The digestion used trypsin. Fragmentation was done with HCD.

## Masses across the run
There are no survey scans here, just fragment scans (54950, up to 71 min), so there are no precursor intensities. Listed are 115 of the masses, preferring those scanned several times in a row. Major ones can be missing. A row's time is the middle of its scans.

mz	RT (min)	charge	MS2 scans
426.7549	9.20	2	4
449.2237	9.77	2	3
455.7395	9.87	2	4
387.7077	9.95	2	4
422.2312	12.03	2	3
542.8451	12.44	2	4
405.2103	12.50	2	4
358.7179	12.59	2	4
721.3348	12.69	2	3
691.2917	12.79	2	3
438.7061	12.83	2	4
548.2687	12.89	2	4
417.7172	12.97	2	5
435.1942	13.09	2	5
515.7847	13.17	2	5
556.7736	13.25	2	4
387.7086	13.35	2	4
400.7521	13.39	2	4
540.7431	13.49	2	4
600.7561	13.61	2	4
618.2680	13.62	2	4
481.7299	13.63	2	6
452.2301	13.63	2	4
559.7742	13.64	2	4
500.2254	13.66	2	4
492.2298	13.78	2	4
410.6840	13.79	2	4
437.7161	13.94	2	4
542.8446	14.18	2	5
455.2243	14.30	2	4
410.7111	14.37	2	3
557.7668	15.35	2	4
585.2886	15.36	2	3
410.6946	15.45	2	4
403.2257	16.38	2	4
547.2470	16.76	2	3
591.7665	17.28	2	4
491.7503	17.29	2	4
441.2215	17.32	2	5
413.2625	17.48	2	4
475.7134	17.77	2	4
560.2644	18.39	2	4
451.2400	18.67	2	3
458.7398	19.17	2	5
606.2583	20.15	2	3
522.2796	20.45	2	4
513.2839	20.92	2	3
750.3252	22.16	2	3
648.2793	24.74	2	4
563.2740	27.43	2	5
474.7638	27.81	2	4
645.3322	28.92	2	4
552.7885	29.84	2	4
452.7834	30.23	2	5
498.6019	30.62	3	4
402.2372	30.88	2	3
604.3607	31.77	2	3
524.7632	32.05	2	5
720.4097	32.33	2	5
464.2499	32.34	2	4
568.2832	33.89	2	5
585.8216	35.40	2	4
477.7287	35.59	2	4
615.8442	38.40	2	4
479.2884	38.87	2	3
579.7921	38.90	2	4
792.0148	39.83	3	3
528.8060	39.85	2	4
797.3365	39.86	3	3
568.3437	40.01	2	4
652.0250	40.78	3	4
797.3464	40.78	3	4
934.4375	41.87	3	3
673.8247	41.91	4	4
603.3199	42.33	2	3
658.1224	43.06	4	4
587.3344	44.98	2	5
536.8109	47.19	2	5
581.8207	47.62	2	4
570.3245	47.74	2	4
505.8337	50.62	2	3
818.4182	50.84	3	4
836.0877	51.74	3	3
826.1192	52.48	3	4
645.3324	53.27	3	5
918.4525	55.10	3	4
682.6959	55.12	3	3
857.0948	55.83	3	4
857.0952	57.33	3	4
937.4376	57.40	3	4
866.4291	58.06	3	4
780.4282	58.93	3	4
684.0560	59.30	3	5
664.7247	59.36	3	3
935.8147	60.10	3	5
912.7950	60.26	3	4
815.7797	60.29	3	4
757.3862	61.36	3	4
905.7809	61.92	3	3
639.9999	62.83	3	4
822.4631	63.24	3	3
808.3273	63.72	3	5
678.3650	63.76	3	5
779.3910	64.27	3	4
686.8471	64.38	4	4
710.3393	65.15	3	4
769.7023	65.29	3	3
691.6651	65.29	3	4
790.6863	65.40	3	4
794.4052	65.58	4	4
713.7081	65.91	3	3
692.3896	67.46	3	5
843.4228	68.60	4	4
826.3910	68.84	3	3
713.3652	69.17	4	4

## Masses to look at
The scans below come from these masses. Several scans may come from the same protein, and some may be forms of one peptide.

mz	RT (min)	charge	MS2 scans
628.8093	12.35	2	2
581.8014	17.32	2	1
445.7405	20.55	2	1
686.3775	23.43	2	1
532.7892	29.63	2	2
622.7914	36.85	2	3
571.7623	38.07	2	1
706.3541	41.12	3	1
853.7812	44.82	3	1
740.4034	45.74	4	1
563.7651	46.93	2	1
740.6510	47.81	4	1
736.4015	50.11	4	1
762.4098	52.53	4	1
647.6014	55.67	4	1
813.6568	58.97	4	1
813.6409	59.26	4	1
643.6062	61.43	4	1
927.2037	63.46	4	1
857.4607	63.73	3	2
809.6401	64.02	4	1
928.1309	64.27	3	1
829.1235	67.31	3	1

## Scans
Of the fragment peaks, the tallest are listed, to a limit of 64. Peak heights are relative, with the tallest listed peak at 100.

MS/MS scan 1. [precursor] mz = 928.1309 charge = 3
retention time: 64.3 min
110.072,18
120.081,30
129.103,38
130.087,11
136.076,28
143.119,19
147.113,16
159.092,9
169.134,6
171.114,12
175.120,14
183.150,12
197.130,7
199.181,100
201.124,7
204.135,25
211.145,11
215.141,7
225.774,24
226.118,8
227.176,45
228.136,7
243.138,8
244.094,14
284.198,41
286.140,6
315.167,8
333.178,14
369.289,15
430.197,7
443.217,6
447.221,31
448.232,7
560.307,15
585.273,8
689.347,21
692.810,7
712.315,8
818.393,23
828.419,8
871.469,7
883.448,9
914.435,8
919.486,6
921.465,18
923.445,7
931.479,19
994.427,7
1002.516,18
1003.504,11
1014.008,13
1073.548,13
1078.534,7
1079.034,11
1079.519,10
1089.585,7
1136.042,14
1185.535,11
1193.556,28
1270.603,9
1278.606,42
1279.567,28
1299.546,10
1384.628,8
Labelled peaks: 129.103 = y1-H2O | 130.087 = y1-NH3 | 143.119 = int(LG-CO) | 147.113 = y1 | 171.114 = int(LG) | 199.181 = a2 | 204.135 = y2 | 227.176 = b2 | 228.136 = int(IN) | 244.094 = int(EN) | 284.198 = b3 | 286.140 = int(GID) | 315.167 = y3-H2O | 333.178 = y3 | 430.197 = y4-NH3 | 443.217 = int(ALEE) | 447.221 = y4 | 560.307 = y5 | 689.347 = y6 | 818.393 = y7 | 921.465 = y17^2+ | 923.445 = b9-H2O | 931.479 = y8 | 1002.516 = y9 | 1014.008 = y19^2+ | 1073.548 = y10 | 1078.534 = y20^2+ | 1079.034 = y20^2+ M+1 | 1136.042 = y21^2+ | 1193.556 = y22^2+ | 1278.606 = y24^2+
Suggested sequence: LLGIDDENAPTRDDLAAALEEINEGK
Confidence: 0.99

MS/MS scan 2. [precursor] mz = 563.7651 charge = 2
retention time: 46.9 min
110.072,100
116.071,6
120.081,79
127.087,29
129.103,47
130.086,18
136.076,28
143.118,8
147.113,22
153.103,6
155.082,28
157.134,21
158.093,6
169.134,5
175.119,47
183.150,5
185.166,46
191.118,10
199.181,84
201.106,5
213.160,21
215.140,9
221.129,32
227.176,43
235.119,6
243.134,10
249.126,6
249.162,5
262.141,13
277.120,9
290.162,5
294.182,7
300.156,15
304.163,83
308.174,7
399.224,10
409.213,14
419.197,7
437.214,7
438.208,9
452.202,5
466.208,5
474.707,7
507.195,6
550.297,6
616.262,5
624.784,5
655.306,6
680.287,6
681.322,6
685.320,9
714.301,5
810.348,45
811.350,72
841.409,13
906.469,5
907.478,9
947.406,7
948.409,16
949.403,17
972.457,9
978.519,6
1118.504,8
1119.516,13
Labelled peaks: 120.081 = imm F | 127.087 = a2 | 129.103 = y1-H2O | 130.086 = y1-NH3 | 147.113 = y1 | 155.082 = b2 | 262.141 = y2 | 409.213 = y3 | 685.320 = y5 | 841.409 = y7 | 972.457 = y8
Suggested sequence: GPMGVFEFDK
Confidence: 0.90
From: Phosphoglycerate kinase, chloroplastic (P12782)

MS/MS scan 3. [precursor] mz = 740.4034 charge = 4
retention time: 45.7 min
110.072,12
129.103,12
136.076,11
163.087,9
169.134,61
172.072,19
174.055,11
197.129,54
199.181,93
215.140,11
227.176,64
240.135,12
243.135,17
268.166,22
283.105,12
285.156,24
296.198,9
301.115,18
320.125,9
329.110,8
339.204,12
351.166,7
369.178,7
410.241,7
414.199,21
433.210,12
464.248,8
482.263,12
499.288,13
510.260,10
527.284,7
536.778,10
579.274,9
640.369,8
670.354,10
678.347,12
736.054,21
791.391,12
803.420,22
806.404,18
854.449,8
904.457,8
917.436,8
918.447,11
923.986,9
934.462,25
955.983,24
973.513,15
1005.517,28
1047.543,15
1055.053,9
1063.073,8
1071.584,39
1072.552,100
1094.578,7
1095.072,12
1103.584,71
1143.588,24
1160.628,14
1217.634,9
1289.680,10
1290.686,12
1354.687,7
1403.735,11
Labelled peaks: 110.072 = imm H | 129.103 = y1-H2O | 199.181 = a2 | 227.176 = b2 | 268.166 = int(GIP) | 283.105 = int(ENG-H2O) | 285.156 = int(NGI) | 296.198 = int(PVV) | 301.115 = int(ENG) | 414.199 = int(LENG) | 640.369 = b6 | 736.054 = y19^3+ | 803.420 = y6 | 854.449 = y7-CH4SO | 918.447 = y7 | 923.986 = y16-CH4SO^2+ | 955.983 = y16^2+ | 973.513 = y17-CH4SO^2+ | 1005.517 = y17^2+ | 1055.053 = y18^2+ | 1071.584 = y19-CH4SO^2+ | 1094.578 = y19-H2O^2+ | 1095.072 = y19-NH3^2+ | 1103.584 = y19^2+ | 1143.588 = b21-NH3^2+ | 1217.634 = y10 | 1354.687 = y11
Suggested sequence: IILENGIPVVSNQVQHSLVDM[Oxidation]RPQQK
Confidence: 0.55
Not ruled out: IILENGIPVVSNQVQHSIVDM[Oxidation]RPQQK, probability 0.30
I/L variants: identical fragment masses.

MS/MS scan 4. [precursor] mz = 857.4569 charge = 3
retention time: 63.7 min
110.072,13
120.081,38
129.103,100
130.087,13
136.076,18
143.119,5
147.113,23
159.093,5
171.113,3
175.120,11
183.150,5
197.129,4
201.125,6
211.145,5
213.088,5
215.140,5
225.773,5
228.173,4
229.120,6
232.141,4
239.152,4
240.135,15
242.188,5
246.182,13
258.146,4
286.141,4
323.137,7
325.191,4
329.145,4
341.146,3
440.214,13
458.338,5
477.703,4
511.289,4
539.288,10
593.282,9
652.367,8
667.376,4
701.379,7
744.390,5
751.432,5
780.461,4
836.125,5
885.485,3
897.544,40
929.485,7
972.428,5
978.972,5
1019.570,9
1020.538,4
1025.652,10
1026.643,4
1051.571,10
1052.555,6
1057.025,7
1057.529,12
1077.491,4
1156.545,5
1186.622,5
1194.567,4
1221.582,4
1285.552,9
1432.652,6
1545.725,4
Labelled peaks: 120.081 = imm F | 129.103 = y1-H2O | 130.087 = y1-NH3 | 147.113 = y1 | 213.088 = b2 | 228.173 = y2-H2O | 240.135 = int(SGL-H2O) | 246.182 = y2 | 258.146 = int(SGL) | 323.137 = b3-H2O | 325.191 = int(PLN) | 329.145 = int(NDV) | 341.146 = b3 | 440.214 = int(PLND) | 458.338 = y4 | 477.703 = b9-H2O^2+ | 539.288 = int(PLNDV) | 652.367 = int(PLNDVI) | 836.125 = precursor-CH4SO^3+ | 897.544 = y8 | 972.428 = b9 | 1019.570 = y19-CH4SO^2+ | 1025.652 = y9 | 1051.571 = y19^2+ | 1057.025 = b19^2+ | 1057.529 = b19^2+ M+1 | 1156.545 = b11 | 1221.582 = b12-CH4SO | 1432.652 = b13 | 1545.725 = b14
Suggested sequence: [Gln->pyro-Glu]-QTQKPDM[Oxidation]SGLAEFLKPLNDVIVK
Confidence: 0.99

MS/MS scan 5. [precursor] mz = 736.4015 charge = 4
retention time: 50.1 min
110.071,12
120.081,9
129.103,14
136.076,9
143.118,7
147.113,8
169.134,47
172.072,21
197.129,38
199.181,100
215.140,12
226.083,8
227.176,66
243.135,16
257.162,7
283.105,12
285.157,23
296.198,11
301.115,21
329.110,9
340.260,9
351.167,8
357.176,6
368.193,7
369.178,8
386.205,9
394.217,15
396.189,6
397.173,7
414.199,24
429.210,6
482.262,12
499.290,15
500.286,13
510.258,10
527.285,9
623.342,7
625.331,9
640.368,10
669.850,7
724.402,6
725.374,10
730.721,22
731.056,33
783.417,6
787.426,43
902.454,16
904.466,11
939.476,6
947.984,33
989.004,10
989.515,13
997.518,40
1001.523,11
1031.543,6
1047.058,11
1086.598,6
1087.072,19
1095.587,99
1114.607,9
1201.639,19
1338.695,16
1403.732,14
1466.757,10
Labelled peaks: 110.071 = imm H | 129.103 = y1-H2O | 147.113 = y1 | 169.134 = int(PV-CO) | 172.072 = int(NG) | 197.129 = int(PV) | 199.181 = a2 | 215.140 = int(LE-CO) | 227.176 = b2 | 243.135 = int(LE) | 257.162 = y2-H2O | 283.105 = int(ENG-H2O) | 285.157 = int(NGI) | 296.198 = int(PVV) | 301.115 = int(ENG) | 340.260 = b3 | 357.176 = int(LEN) | 386.205 = y3-NH3 | 394.217 = y6^2+ | 414.199 = int(LENG) | 429.210 = int(VSNQ) | 500.286 = y4 | 623.342 = b6-NH3 | 625.331 = int(PVVSNQ) | 640.368 = b6 | 669.850 = y11^2+ | 725.374 = y12-NH3^2+ | 730.721 = y19^3+ | 731.056 = y19^3+ M+1 | 783.417 = y13^2+ | 787.426 = y6 | 902.454 = y7 | 904.466 = y15^2+ | 939.476 = y16-NH3^2+ | 947.984 = y16^2+ | 989.004 = y17-NH3^2+ | 997.518 = y17^2+ | 1001.523 = y8 | 1047.058 = y18^2+ | 1087.072 = y19-NH3^2+ | 1095.587 = y19^2+ | 1114.607 = y9 | 1201.639 = y10 | 1338.695 = y11 | 1466.757 = y12
Suggested sequence: IILENGIPVVSNQVQHSLVDMRPQQK
Confidence: 0.65
Not ruled out: IILENGIPVVSNQVQHSIVDMRPQQK, probability 0.35
I/L variants: identical fragment masses.

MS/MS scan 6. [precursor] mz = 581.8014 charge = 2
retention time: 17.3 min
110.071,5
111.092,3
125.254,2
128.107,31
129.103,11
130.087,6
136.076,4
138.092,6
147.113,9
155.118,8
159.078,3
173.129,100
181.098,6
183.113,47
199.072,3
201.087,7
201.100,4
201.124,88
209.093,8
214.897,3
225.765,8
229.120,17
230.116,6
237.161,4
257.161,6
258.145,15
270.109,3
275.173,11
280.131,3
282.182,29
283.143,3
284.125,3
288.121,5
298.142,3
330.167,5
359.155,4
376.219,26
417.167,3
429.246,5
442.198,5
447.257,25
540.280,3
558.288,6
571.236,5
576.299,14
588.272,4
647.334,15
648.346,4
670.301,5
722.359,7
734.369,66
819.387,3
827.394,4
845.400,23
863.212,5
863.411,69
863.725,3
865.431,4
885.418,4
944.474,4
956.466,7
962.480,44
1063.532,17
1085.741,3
Labelled peaks: 129.103 = y1-H2O | 130.087 = y1-NH3 | 147.113 = y1 | 159.078 = int(SA) | 173.129 = a2 | 183.113 = b2-H2O | 201.087 = int(AE) | 201.124 = b2 | 229.120 = int(VE) | 230.116 = int(TQ) | 257.161 = y2-H2O | 258.145 = y2-NH3 | 270.109 = int(ESA-H2O) | 275.173 = y2 | 282.182 = b3-H2O | 288.121 = int(ESA) | 330.167 = int(TVE) | 359.155 = int(SAEA) | 376.219 = y3 | 429.246 = y4-H2O | 447.257 = y4 | 558.288 = y5-H2O | 576.299 = y5 | 647.334 = y6 | 734.369 = y7 | 845.400 = y8-H2O | 863.411 = y8 | 944.474 = y9-H2O | 962.480 = y9 | 1063.532 = y10
Suggested sequence: VTVESAEATQK
Confidence: 0.99

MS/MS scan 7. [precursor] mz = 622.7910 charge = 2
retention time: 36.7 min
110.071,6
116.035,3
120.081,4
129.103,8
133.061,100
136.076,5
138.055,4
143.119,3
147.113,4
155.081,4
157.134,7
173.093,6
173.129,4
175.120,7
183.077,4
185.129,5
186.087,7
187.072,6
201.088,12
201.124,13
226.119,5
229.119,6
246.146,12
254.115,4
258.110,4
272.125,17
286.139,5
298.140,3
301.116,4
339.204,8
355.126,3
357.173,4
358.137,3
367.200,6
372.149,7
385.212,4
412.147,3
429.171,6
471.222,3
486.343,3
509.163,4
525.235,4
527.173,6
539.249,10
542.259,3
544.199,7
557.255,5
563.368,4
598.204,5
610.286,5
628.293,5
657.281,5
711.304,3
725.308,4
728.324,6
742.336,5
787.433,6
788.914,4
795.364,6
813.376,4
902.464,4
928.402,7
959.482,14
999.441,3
Labelled peaks: 116.035 = y1-NH3 | 133.061 = y1 | 157.134 = int(AL-CO) | 173.093 = a2 | 183.077 = b2-H2O | 185.129 = int(AL) | 186.087 = int(AN) | 187.072 = int(DA) | 201.088 = b2 | 229.119 = y2-NH3 | 246.146 = y2 | 254.115 = b3-H2O | 258.110 = int(ADA) | 272.125 = b3 | 286.139 = int(LGD) | 301.116 = int(DAN) | 358.137 = int(GDAN) | 367.200 = b4-H2O | 385.212 = b4 | 539.249 = b6-H2O | 557.255 = b6 | 610.286 = b7-H2O | 628.293 = b7 | 725.308 = b8-NH3 | 742.336 = b8 | 795.364 = b9-H2O | 813.376 = b9 | 928.402 = b10 | 999.441 = b11
Suggested sequence: EAALGDANADAIN
Confidence: 0.99

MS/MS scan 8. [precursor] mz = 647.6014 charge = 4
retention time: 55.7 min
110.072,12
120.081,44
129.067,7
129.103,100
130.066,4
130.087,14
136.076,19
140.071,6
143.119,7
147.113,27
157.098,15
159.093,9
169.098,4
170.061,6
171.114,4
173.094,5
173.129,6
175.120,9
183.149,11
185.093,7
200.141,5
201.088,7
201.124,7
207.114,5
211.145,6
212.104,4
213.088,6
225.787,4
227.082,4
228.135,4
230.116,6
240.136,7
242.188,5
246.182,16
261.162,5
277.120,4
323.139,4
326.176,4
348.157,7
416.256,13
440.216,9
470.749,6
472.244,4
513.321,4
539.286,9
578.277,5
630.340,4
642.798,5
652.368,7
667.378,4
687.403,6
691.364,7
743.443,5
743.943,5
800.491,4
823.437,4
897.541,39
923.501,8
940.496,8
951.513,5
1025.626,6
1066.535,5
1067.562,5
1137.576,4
Compared with scan 4, the neutral mass is about 17.03 Da heavier. The peaks in common include that scan's y1, y2 and y8. Moved by the same mass: scan 4's b2 to 230.116.
Labelled peaks: 120.081 = imm F | 129.103 = y1-H2O | 130.087 = y1-NH3 | 147.113 = y1 | 212.104 = b2-H2O | 213.088 = b2-NH3 | 230.116 = b2 | 246.182 = y2 | 348.157 = int(AEF) | 440.216 = int(PLND) | 513.321 = y9^2+ | 539.286 = int(PLNDV) | 578.277 = b11-H2O^2+ | 642.798 = b12-H2O^2+ | 652.368 = int(PLNDVI) | 687.403 = y6 | 743.443 = y13^2+ | 743.943 = y13^2+ M+1 | 800.491 = y7 | 897.541 = y8 | 1025.626 = y9
Suggested sequence: QTQKPDM[Oxidation]SGLAEFLKPLNDVIVK
Confidence: 0.90

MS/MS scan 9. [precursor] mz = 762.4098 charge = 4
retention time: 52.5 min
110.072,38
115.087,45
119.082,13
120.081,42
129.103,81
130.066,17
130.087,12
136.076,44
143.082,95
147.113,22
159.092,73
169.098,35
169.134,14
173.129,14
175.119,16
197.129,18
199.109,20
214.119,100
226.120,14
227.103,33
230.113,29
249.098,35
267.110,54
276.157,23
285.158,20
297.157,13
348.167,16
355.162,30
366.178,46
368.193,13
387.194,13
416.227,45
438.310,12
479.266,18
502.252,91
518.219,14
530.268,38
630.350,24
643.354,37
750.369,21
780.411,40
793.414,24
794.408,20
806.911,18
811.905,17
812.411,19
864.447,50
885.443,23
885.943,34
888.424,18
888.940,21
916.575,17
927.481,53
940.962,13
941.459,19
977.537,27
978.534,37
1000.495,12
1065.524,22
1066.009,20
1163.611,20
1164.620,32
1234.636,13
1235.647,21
Labelled peaks: 110.072 = imm H | 120.081 = imm F | 136.076 = imm Y | 175.119 = y1 | 249.098 = b2-H2O | 267.110 = b2 | 348.167 = b3-H2O | 366.178 = b3 | 416.227 = y4 | 438.310 = int(VIKP) | 479.266 = b4 | 530.268 = y5 | 643.354 = y6 | 750.369 = y13^2+ | 780.411 = y7 | 806.911 = y14^2+ | 916.575 = b8 | 927.481 = y8 | 1065.524 = y18^2+
Suggested sequence: EHVIKPVIPEKYLDENTIFHLNPSGR as its M+1 isotope
Confidence: 0.99

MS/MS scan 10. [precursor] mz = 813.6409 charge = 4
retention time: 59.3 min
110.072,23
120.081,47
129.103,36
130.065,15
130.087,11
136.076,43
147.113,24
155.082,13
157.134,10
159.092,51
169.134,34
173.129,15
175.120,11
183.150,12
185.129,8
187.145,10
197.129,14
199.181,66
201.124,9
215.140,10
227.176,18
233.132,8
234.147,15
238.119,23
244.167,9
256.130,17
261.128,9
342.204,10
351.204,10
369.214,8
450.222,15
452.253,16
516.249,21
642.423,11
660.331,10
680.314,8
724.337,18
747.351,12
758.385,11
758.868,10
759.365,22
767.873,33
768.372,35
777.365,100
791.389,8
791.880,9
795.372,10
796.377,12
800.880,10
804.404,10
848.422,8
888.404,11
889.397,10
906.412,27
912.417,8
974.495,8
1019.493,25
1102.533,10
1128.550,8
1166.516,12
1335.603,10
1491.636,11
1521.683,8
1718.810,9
Labelled peaks: 110.072 = imm H | 120.081 = imm F | 129.103 = y1-H2O | 130.087 = y1-NH3 | 136.076 = imm Y | 147.113 = y1 | 155.082 = int(GP) | 159.092 = imm W | 169.134 = int(PV-CO) | 187.145 = int(TL-CO) | 197.129 = int(PV) | 199.181 = a2 | 215.140 = int(TL) | 227.176 = b2 | 233.132 = int(LM[Oxidation]-CO) | 234.147 = y2 | 238.119 = int(GPT-H2O) | 256.130 = int(GPT) | 261.128 = int(LM[Oxidation]) | 342.204 = b3 | 351.204 = int(PVPG) | 369.214 = int(PGTL) | 450.222 = y4 | 452.253 = int(PVPGT) | 516.249 = int(PGTLM[Oxidation]) | 680.314 = y6 | 758.868 = y14-H2O^2+ | 767.873 = y14^2+ | 768.372 = y14^2+ M+1 | 777.365 = y7 | 888.404 = y8-H2O | 906.412 = y8 | 1019.493 = y9 | 1102.533 = y10-CH4SO | 1166.516 = y10 | 1335.603 = b12 | 1521.683 = b13
Suggested sequence: LIDYGFHGPTM[Oxidation]SWPVPGTLM[Oxidation]IEPTESESK
Confidence: 0.90

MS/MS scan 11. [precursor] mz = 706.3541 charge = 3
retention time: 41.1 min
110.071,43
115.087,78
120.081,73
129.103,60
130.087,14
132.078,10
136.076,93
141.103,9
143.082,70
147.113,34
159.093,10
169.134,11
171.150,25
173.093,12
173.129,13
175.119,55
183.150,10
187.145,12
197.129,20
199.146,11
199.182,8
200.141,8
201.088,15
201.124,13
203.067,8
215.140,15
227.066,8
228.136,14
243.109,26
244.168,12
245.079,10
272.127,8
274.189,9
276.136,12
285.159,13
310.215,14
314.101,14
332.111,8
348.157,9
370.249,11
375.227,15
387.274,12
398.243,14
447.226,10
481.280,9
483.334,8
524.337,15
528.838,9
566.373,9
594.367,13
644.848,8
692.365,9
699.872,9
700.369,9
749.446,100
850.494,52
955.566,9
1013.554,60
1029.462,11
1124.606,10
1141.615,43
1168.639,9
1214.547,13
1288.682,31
Labelled peaks: 110.071 = imm H | 115.087 = a2 | 120.081 = imm F | 136.076 = imm Y | 143.082 = b2 | 173.093 = int(AE-CO) | 173.129 = int(SL-CO) | 175.119 = y1 | 200.141 = int(LN-CO) | 201.088 = int(AE) | 201.124 = int(SL) | 203.067 = int(DS) | 227.066 = int(ED-H2O) | 228.136 = int(LN) | 243.109 = int(NQ) | 245.079 = int(ED) | 272.127 = b3 | 274.189 = y2 | 276.136 = int(QF) | 314.101 = int(EDS-H2O) | 332.111 = int(EDS) | 370.249 = y3-NH3 | 375.227 = y6^2+ | 387.274 = y3 | 524.337 = y4 | 644.848 = y10^2+ | 699.872 = y11-H2O^2+ | 700.369 = y11-NH3^2+ | 749.446 = y6 | 850.494 = y7 | 1013.554 = y8 | 1124.606 = y9-NH3 | 1141.615 = y9 | 1288.682 = y10
Suggested sequence: AAEDSLNQFQYTPQHLVR
Confidence: 0.99

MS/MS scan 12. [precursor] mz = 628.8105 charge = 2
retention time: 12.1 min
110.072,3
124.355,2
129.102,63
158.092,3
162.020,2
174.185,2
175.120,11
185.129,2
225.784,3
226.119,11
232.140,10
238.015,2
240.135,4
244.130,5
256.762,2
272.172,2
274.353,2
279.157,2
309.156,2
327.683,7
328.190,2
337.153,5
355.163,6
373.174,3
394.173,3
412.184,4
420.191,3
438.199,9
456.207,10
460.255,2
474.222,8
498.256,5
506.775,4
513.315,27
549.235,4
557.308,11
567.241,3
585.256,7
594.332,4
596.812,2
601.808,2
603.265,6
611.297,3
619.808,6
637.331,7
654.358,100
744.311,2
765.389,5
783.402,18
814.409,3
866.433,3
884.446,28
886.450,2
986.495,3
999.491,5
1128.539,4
Labelled peaks: 158.092 = y1-NH3 | 175.120 = y1 | 232.140 = y2 | 244.130 = int(DK) | 279.157 = y5^2+ | 327.683 = y6^2+ | 355.163 = b3-H2O | 373.174 = b3 | 456.207 = b4-H2O | 460.255 = y4 | 474.222 = b4 | 498.256 = y9-NH3^2+ | 506.775 = y9^2+ | 557.308 = y5 | 585.256 = b5-H2O | 603.265 = b5 | 619.808 = precursor-H2O^2+ | 637.331 = y6-NH3 | 654.358 = y6 | 765.389 = y7-H2O | 783.402 = y7 | 866.433 = y8-H2O | 884.446 = y8
Suggested sequence: EDKTEPPVEGR
Confidence: 0.99

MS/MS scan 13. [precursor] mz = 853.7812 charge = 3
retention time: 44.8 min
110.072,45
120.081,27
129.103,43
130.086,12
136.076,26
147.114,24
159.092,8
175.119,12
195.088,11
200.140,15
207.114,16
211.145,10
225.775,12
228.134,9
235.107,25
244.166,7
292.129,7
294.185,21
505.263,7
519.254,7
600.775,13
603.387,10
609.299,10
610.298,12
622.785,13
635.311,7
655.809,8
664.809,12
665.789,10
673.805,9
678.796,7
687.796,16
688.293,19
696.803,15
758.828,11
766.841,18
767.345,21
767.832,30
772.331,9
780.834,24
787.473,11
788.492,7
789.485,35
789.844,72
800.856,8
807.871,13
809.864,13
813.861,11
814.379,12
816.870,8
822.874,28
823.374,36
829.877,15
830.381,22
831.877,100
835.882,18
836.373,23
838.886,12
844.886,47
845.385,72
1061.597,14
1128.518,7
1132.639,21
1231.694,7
Labelled peaks: 110.072 = imm H | 120.081 = imm F | 129.103 = y1-H2O | 130.086 = y1-NH3 | 136.076 = imm Y | 147.114 = y1 | 195.088 = b2 | 294.185 = y2 | 519.254 = b11^2+ | 600.775 = b12^2+ | 603.387 = y5 | 610.298 = b6 | 655.809 = b13-H2O^2+ | 664.809 = b13^2+ | 1061.597 = y10 | 1132.639 = y11 | 1231.694 = y12
Suggested sequence: HGTEGKPGSSVYQVASSAVNPLVFK
Confidence: 0.90

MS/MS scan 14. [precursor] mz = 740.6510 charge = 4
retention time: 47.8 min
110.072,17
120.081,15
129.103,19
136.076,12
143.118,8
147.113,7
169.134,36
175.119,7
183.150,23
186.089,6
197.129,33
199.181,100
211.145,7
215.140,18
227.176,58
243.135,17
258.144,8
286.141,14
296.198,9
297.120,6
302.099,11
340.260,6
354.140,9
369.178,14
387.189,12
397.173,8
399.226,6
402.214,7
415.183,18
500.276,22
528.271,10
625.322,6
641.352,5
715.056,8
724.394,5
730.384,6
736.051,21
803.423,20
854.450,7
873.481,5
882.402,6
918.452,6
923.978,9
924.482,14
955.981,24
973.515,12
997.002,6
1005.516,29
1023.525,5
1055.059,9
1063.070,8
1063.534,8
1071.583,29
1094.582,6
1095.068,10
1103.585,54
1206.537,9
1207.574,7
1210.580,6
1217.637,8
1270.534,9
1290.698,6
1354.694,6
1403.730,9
Labelled peaks: 110.072 = imm H | 129.103 = y1-H2O | 147.113 = y1 | 169.134 = int(PV-CO) | 183.150 = int(IP-CO) | 197.129 = int(PV) | 199.181 = a2 | 211.145 = int(IP) | 215.140 = int(LE-CO) | 227.176 = b2 | 243.135 = int(LE) | 258.144 = y2-NH3 | 286.141 = int(N[Deamidated]GI) | 296.198 = int(PVV) | 302.099 = int(EN[Deamidated]G) | 340.260 = b3 | 402.214 = y6^2+ | 415.183 = int(LEN[Deamidated]G) | 641.352 = b6 | 736.051 = y19^3+ | 803.423 = y6 | 854.450 = y7-CH4SO | 918.452 = y7 | 923.978 = y16-CH4SO^2+ | 924.482 = y16-CH4SO^2+ M+1 | 955.981 = y16^2+ | 973.515 = y17-CH4SO^2+ | 997.002 = y17-NH3^2+ | 1005.516 = y17^2+ | 1055.059 = y18^2+ | 1071.583 = y19-CH4SO^2+ | 1095.068 = y19-NH3^2+ | 1103.585 = y19^2+ | 1217.637 = y10 | 1290.698 = y11-CH4SO | 1354.694 = y11
Suggested sequence: IILEN[Deamidated]GIPVVSNQVQHSLVDM[Oxidation]RPQQK
Confidence: 0.50
Not ruled out: IILENGIPVVSNQVQHSLVDM[Oxidation]RPQQK as its M+1 isotope, probability 0.20; IILENGIPVVSNQVQHSIVDM[Oxidation]RPQQK as its M+1 isotope, probability 0.20

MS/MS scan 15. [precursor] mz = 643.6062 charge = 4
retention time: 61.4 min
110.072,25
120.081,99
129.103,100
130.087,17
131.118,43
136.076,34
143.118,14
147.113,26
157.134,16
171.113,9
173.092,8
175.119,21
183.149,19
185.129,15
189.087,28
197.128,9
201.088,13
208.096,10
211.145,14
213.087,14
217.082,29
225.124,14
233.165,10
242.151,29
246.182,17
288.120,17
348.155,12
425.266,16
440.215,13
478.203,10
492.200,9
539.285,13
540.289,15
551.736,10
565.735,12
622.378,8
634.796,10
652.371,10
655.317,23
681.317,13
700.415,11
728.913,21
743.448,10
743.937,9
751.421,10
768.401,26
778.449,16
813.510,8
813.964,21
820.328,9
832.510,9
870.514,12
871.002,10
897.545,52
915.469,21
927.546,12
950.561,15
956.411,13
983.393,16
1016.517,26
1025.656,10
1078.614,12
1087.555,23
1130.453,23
Against scan 8, this peptide measures about 15.98 Da lighter. The peaks in common include scan 8's y1, y2, y8 and y13^2+.
Labelled peaks: 120.081 = imm F | 129.103 = y1-H2O | 130.087 = y1-NH3 | 147.113 = y1 | 213.087 = b2-NH3 | 242.151 = int(GLA) | 246.182 = y2 | 348.155 = int(AEF) | 440.215 = int(PLND) | 539.285 = int(PLNDV) | 634.796 = b12-H2O^2+ | 652.371 = int(PLNDVI) | 681.317 = b6-NH3 | 743.448 = y13^2+ | 897.545 = y8 | 956.411 = b9-NH3
Suggested sequence: QTQKPDMSGLAEFLKPLNDVIVK
Confidence: 0.60

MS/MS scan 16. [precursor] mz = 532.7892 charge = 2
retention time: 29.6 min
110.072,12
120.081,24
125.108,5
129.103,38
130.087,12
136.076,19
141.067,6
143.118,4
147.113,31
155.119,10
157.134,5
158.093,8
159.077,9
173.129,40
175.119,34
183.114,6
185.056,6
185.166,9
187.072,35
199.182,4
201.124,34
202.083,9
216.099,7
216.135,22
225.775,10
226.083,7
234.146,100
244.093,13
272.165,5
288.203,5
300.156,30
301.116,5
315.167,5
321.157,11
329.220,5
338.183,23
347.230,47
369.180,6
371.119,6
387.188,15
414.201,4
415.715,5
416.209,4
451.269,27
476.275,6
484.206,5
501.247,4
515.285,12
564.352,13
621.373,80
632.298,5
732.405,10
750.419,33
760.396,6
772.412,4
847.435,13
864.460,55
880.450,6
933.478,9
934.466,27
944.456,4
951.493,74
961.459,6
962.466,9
Labelled peaks: 136.076 = imm Y | 158.093 = y1-NH3 | 159.077 = int(EG-CO) | 173.129 = a2 | 175.119 = y1 | 183.114 = b2-H2O | 187.072 = int(EG) | 201.124 = b2 | 202.083 = int(SN) | 216.099 = int(NE-CO) | 226.083 = int(NE-H2O) | 244.093 = int(NE) | 300.156 = int(EGL) | 301.116 = int(NEG) | 315.167 = b3 | 321.157 = y2-NH3 | 338.183 = y2 | 414.201 = int(NEGL) | 451.269 = y3 | 484.206 = b5-NH3 | 564.352 = y4 | 621.373 = y5 | 732.405 = y6-H2O | 750.419 = y6 | 847.435 = y7-NH3 | 864.460 = y7 | 933.478 = y8-H2O | 934.466 = y8-NH3 | 951.493 = y8
Suggested sequence: LSNEGLIYR
Confidence: 0.99

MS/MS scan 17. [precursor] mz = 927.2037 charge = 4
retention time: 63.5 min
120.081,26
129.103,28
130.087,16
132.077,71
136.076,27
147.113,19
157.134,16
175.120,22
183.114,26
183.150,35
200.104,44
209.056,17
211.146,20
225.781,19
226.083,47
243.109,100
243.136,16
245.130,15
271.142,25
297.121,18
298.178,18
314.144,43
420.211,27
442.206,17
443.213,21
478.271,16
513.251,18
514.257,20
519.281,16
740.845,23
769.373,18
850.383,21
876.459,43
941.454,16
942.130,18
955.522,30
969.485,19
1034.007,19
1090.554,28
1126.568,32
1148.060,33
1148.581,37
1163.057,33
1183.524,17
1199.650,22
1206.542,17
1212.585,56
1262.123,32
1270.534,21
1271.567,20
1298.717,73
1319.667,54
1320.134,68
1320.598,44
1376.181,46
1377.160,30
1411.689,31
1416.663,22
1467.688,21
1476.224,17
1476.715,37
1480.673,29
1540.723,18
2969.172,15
Labelled peaks: 129.103 = y1-H2O | 130.087 = y1-NH3 | 136.076 = imm Y | 147.113 = y1 | 200.104 = int(QA) | 226.083 = b2-NH3 | 243.109 = b2 | 243.136 = int(LE) | 271.142 = int(AQA) | 297.121 = b3-NH3 | 314.144 = b3 | 420.211 = y4 | 442.206 = b4 | 443.213 = int(ALEE) | 513.251 = b5 | 519.281 = y5 | 769.373 = y7 | 876.459 = y15^2+ | 941.454 = y25^3+ | 942.130 = b25^3+ | 969.485 = y17^2+ | 1034.007 = y18^2+ | 1090.554 = y19^2+ | 1126.568 = y10 | 1148.060 = y20^2+ | 1212.585 = y21^2+ | 1262.123 = y22^2+ | 1376.181 = y24^2+ | 1411.689 = b13 | 1467.688 = y13 | 1476.224 = y26^2+ | 1476.715 = y26^2+ M+1 | 1540.723 = y27^2+
Suggested sequence: NQAQALEEALDVEDLEADKRPEDLMLSYVSGEK
Confidence: 0.99

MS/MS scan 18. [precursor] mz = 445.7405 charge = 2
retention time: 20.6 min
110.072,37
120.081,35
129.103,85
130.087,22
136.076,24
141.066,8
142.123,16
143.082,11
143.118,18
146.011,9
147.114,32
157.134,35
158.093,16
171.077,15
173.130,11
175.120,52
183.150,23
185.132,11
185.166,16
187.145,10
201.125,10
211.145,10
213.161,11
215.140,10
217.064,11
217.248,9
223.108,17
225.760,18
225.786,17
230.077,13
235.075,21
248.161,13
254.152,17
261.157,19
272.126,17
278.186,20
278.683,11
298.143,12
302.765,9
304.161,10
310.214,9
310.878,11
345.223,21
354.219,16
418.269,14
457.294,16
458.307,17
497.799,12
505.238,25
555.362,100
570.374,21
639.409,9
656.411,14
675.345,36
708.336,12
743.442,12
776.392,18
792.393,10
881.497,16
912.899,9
Labelled peaks: 158.093 = y1-NH3 | 171.077 = b2-CH4SO | 175.120 = y1 | 217.064 = b2-H2O | 235.075 = b2 | 272.126 = b3-CH4SO | 278.186 = y5^2+ | 310.214 = int(PIV) | 345.223 = y3 | 458.307 = y4 | 555.362 = y5 | 656.411 = y6 | 743.442 = y7
Suggested sequence: M[Oxidation]STPIVAR
Confidence: 0.99

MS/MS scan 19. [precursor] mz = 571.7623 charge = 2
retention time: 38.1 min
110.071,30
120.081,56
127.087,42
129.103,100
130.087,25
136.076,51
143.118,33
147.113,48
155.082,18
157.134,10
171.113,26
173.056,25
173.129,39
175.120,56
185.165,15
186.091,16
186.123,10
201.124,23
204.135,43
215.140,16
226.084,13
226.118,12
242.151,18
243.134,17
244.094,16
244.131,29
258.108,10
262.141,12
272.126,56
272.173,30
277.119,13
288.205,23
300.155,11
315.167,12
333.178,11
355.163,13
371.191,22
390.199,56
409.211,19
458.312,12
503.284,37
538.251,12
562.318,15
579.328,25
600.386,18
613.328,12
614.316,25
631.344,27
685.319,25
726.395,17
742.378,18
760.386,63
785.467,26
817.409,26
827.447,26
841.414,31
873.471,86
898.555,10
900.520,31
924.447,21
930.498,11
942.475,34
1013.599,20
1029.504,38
Relative to scan 2, this peptide measures about 15.99 Da heavier. The peaks in common include scan 2's b2, y1, y2, y3, y5 and y7.
Labelled peaks: 120.081 = imm F | 127.087 = a2 | 129.103 = y1-H2O | 130.087 = y1-NH3 | 147.113 = y1 | 155.082 = b2 | 244.131 = y2-H2O | 262.141 = y2 | 409.211 = y3 | 538.251 = y4 | 685.319 = y5 | 841.414 = y7 | 924.447 = y8-CH4SO
Suggested sequence: GPM[Oxidation]GVFEFDK
Confidence: 0.99
From: Phosphoglycerate kinase, chloroplastic (P12782)

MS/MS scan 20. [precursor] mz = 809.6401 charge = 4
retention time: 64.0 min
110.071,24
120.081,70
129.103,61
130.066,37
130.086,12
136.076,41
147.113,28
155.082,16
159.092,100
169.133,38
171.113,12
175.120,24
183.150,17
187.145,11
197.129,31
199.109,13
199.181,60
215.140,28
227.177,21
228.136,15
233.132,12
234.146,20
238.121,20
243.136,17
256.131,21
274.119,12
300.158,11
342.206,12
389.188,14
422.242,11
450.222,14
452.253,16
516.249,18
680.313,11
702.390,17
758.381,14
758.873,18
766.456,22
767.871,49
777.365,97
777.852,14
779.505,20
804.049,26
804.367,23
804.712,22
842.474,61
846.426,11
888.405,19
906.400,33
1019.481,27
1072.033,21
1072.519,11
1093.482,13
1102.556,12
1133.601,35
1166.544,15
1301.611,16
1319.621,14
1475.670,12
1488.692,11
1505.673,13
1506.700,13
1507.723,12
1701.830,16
Against scan 10, this peptide measures about 16.00 Da lighter. Recurring here: that scan's y1, y2, y4, y6, y7, y8, y9 and y14^2+. Moved by the same mass: that scan's b12 to 1319.621, b13 to 1505.673.
Labelled peaks: 110.071 = imm H | 120.081 = imm F | 129.103 = y1-H2O | 130.086 = y1-NH3 | 136.076 = imm Y | 147.113 = y1 | 155.082 = int(GP) | 159.092 = imm W | 169.133 = int(PV-CO) | 171.113 = int(PT-CO) | 187.145 = int(TL-CO) | 197.129 = int(PV) | 199.109 = int(PT) | 199.181 = a2 | 215.140 = int(TL) | 227.177 = b2 | 234.146 = y2 | 238.121 = int(GPT-H2O) | 243.136 = int(IE) | 256.131 = int(GPT) | 274.119 = int(SW) | 342.206 = b3 | 389.188 = y7^2+ | 450.222 = y4 | 452.253 = int(PVPGT) | 516.249 = int(PGTLM[Oxidation]) | 680.313 = y6 | 758.873 = y14-H2O^2+ | 767.871 = y14^2+ | 777.365 = y7 | 846.426 = b7 | 888.405 = y8-H2O | 906.400 = y8 | 1019.481 = y9 | 1166.544 = y10 | 1301.611 = b12-H2O | 1319.621 = b12 | 1505.673 = b13 | 1701.830 = b15
Suggested sequence: LIDYGFHGPTMSWPVPGTLM[Oxidation]IEPTESESK
Confidence: 0.99

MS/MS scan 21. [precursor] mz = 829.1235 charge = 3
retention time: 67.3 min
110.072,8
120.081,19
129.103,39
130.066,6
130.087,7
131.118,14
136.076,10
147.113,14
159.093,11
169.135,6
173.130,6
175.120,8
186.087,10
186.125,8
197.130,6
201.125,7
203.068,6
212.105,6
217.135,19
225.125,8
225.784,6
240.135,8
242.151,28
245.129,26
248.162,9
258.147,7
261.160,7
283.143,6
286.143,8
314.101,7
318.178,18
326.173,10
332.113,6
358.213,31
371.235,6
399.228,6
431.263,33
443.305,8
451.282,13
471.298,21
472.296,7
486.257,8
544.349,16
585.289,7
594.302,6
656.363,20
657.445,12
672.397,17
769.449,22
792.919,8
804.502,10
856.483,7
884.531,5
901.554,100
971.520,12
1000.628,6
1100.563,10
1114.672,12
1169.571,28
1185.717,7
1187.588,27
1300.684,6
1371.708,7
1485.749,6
Labelled peaks: 120.081 = imm F | 129.103 = y1-H2O | 130.087 = y1-NH3 | 147.113 = y1 | 169.135 = int(VP-CO) | 173.130 = int(LS-CO) | 186.087 = int(AN) | 197.130 = int(VP) | 201.125 = int(LS) | 203.068 = int(SD) | 217.135 = int(PF-CO) | 240.135 = b2-H2O | 245.129 = int(PF) | 258.147 = b2 | 261.160 = y2 | 286.143 = int(LDG) | 314.101 = int(SDE-H2O) | 318.178 = y3 | 332.113 = int(SDE) | 358.213 = int(PFL) | 371.235 = b3 | 399.228 = int(LDGL) | 431.263 = y4 | 451.282 = y8^2+ | 471.298 = int(PFLI) | 486.257 = b4 | 544.349 = y5 | 585.289 = b11-H2O^2+ | 594.302 = b11^2+ | 656.363 = b6 | 657.445 = y6 | 769.449 = b7 | 792.919 = b15^2+ | 804.502 = y7 | 856.483 = b8 | 884.531 = y8-NH3 | 901.554 = y8 | 971.520 = b9 | 1000.628 = y9 | 1100.563 = b10 | 1114.672 = y10 | 1169.571 = b11-H2O | 1185.717 = y11 | 1187.588 = b11 | 1300.684 = b12 | 1371.708 = b13 | 1485.749 = b14
Suggested sequence: KELDGLLSDESLANVPFLILGNK
Confidence: 0.99

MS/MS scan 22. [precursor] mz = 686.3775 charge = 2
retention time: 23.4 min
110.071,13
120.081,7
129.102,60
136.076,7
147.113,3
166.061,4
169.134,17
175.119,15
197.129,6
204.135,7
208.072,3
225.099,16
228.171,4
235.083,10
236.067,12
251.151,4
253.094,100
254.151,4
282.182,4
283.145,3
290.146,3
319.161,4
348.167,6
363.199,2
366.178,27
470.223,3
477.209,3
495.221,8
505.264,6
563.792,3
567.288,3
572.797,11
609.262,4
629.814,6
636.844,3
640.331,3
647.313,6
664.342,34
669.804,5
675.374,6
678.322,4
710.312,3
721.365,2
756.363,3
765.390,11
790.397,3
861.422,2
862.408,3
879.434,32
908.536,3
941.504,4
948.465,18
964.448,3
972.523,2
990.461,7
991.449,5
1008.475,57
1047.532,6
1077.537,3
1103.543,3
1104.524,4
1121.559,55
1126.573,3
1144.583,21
Labelled peaks: 129.102 = y1-H2O | 147.113 = y1 | 204.135 = y2 | 228.171 = b2 | 319.161 = y3 | 505.264 = y5 | 563.792 = y12-H2O^2+ | 572.797 = y12^2+ | 636.844 = y13^2+ | 675.374 = y7 | 790.397 = y8 | 948.465 = y10 | 1047.532 = y11 | 1126.573 = y12-H2O | 1144.583 = y12
Suggested sequence: VKPVGTDGISVDGK
Confidence: 0.90

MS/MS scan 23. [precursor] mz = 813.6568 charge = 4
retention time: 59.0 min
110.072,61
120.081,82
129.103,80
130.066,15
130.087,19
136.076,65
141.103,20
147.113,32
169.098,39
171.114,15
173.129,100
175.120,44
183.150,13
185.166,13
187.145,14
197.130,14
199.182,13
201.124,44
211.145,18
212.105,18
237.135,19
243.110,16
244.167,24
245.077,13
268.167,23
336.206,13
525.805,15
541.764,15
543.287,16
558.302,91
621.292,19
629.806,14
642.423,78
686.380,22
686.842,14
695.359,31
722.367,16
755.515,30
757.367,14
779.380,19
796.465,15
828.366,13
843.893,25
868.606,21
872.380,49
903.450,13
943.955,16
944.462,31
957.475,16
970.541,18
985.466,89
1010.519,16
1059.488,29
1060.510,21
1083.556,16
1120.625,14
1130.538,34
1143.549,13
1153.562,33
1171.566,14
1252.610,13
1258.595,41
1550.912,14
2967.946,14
Labelled peaks: 110.072 = imm H | 136.076 = imm Y | 175.120 = y1 | 237.135 = b2 | 268.167 = int(PAV) | 336.206 = b3 | 541.764 = b9^2+ | 558.302 = y5 | 621.292 = y11-NH3^2+ | 629.806 = y11^2+ | 695.359 = y6 | 779.380 = y14^2+ | 843.893 = y15^2+ | 872.380 = b7 | 943.955 = y17^2+ | 944.462 = y17^2+ M+1 | 957.475 = a8 | 985.466 = b8 | 1059.488 = y9 | 1130.538 = y10 | 1153.562 = b10 | 1252.610 = b11 | 1258.595 = y11
Suggested sequence: VHVEYEDLPAVLSIEDAIQANSYHPNTAR
Confidence: 0.99

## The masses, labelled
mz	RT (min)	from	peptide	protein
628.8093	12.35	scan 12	EDKTEPPVEGR	-
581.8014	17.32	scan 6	VTVESAEATQK	-
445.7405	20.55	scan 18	M[Oxidation]STPIVAR	-
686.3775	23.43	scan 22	VKPVGTDGISVDGK	-
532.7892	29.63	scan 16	LSNEGLIYR	-
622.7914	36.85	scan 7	EAALGDANADAIN	-
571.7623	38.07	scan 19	GPM[Oxidation]GVFEFDK	Phosphoglycerate kinase, chloroplastic (P12782)
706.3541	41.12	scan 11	AAEDSLNQFQYTPQHLVR	-
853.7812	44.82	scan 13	HGTEGKPGSSVYQVASSAVNPLVFK	-
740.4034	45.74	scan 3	IILENGIPVVSNQVQHSLVDM[Oxidation]RPQQK (I or L uncertain)	-
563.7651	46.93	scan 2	GPMGVFEFDK	Phosphoglycerate kinase, chloroplastic (P12782)
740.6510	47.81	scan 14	IILEN[Deamidated]GIPVVSNQVQHSLVDM[Oxidation]RPQQK (I or L uncertain)	-
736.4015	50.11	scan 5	IILENGIPVVSNQVQHSLVDMRPQQK (I or L uncertain)	-
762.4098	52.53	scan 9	EHVIKPVIPEKYLDENTIFHLNPSGR as its M+1 isotope	-
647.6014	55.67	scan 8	QTQKPDM[Oxidation]SGLAEFLKPLNDVIVK	-
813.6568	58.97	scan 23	VHVEYEDLPAVLSIEDAIQANSYHPNTAR	-
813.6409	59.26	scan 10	LIDYGFHGPTM[Oxidation]SWPVPGTLM[Oxidation]IEPTESESK	-
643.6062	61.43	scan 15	QTQKPDMSGLAEFLKPLNDVIVK (uncertain)	-
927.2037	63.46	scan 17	NQAQALEEALDVEDLEADKRPEDLMLSYVSGEK	-
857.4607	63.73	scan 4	[Gln->pyro-Glu]-QTQKPDM[Oxidation]SGLAEFLKPLNDVIVK	-
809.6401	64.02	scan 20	LIDYGFHGPTMSWPVPGTLM[Oxidation]IEPTESESK	-
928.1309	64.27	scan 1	LLGIDDENAPTRDDLAAALEEINEGK	-
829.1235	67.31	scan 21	KELDGLLSDESLANVPFLILGNK	-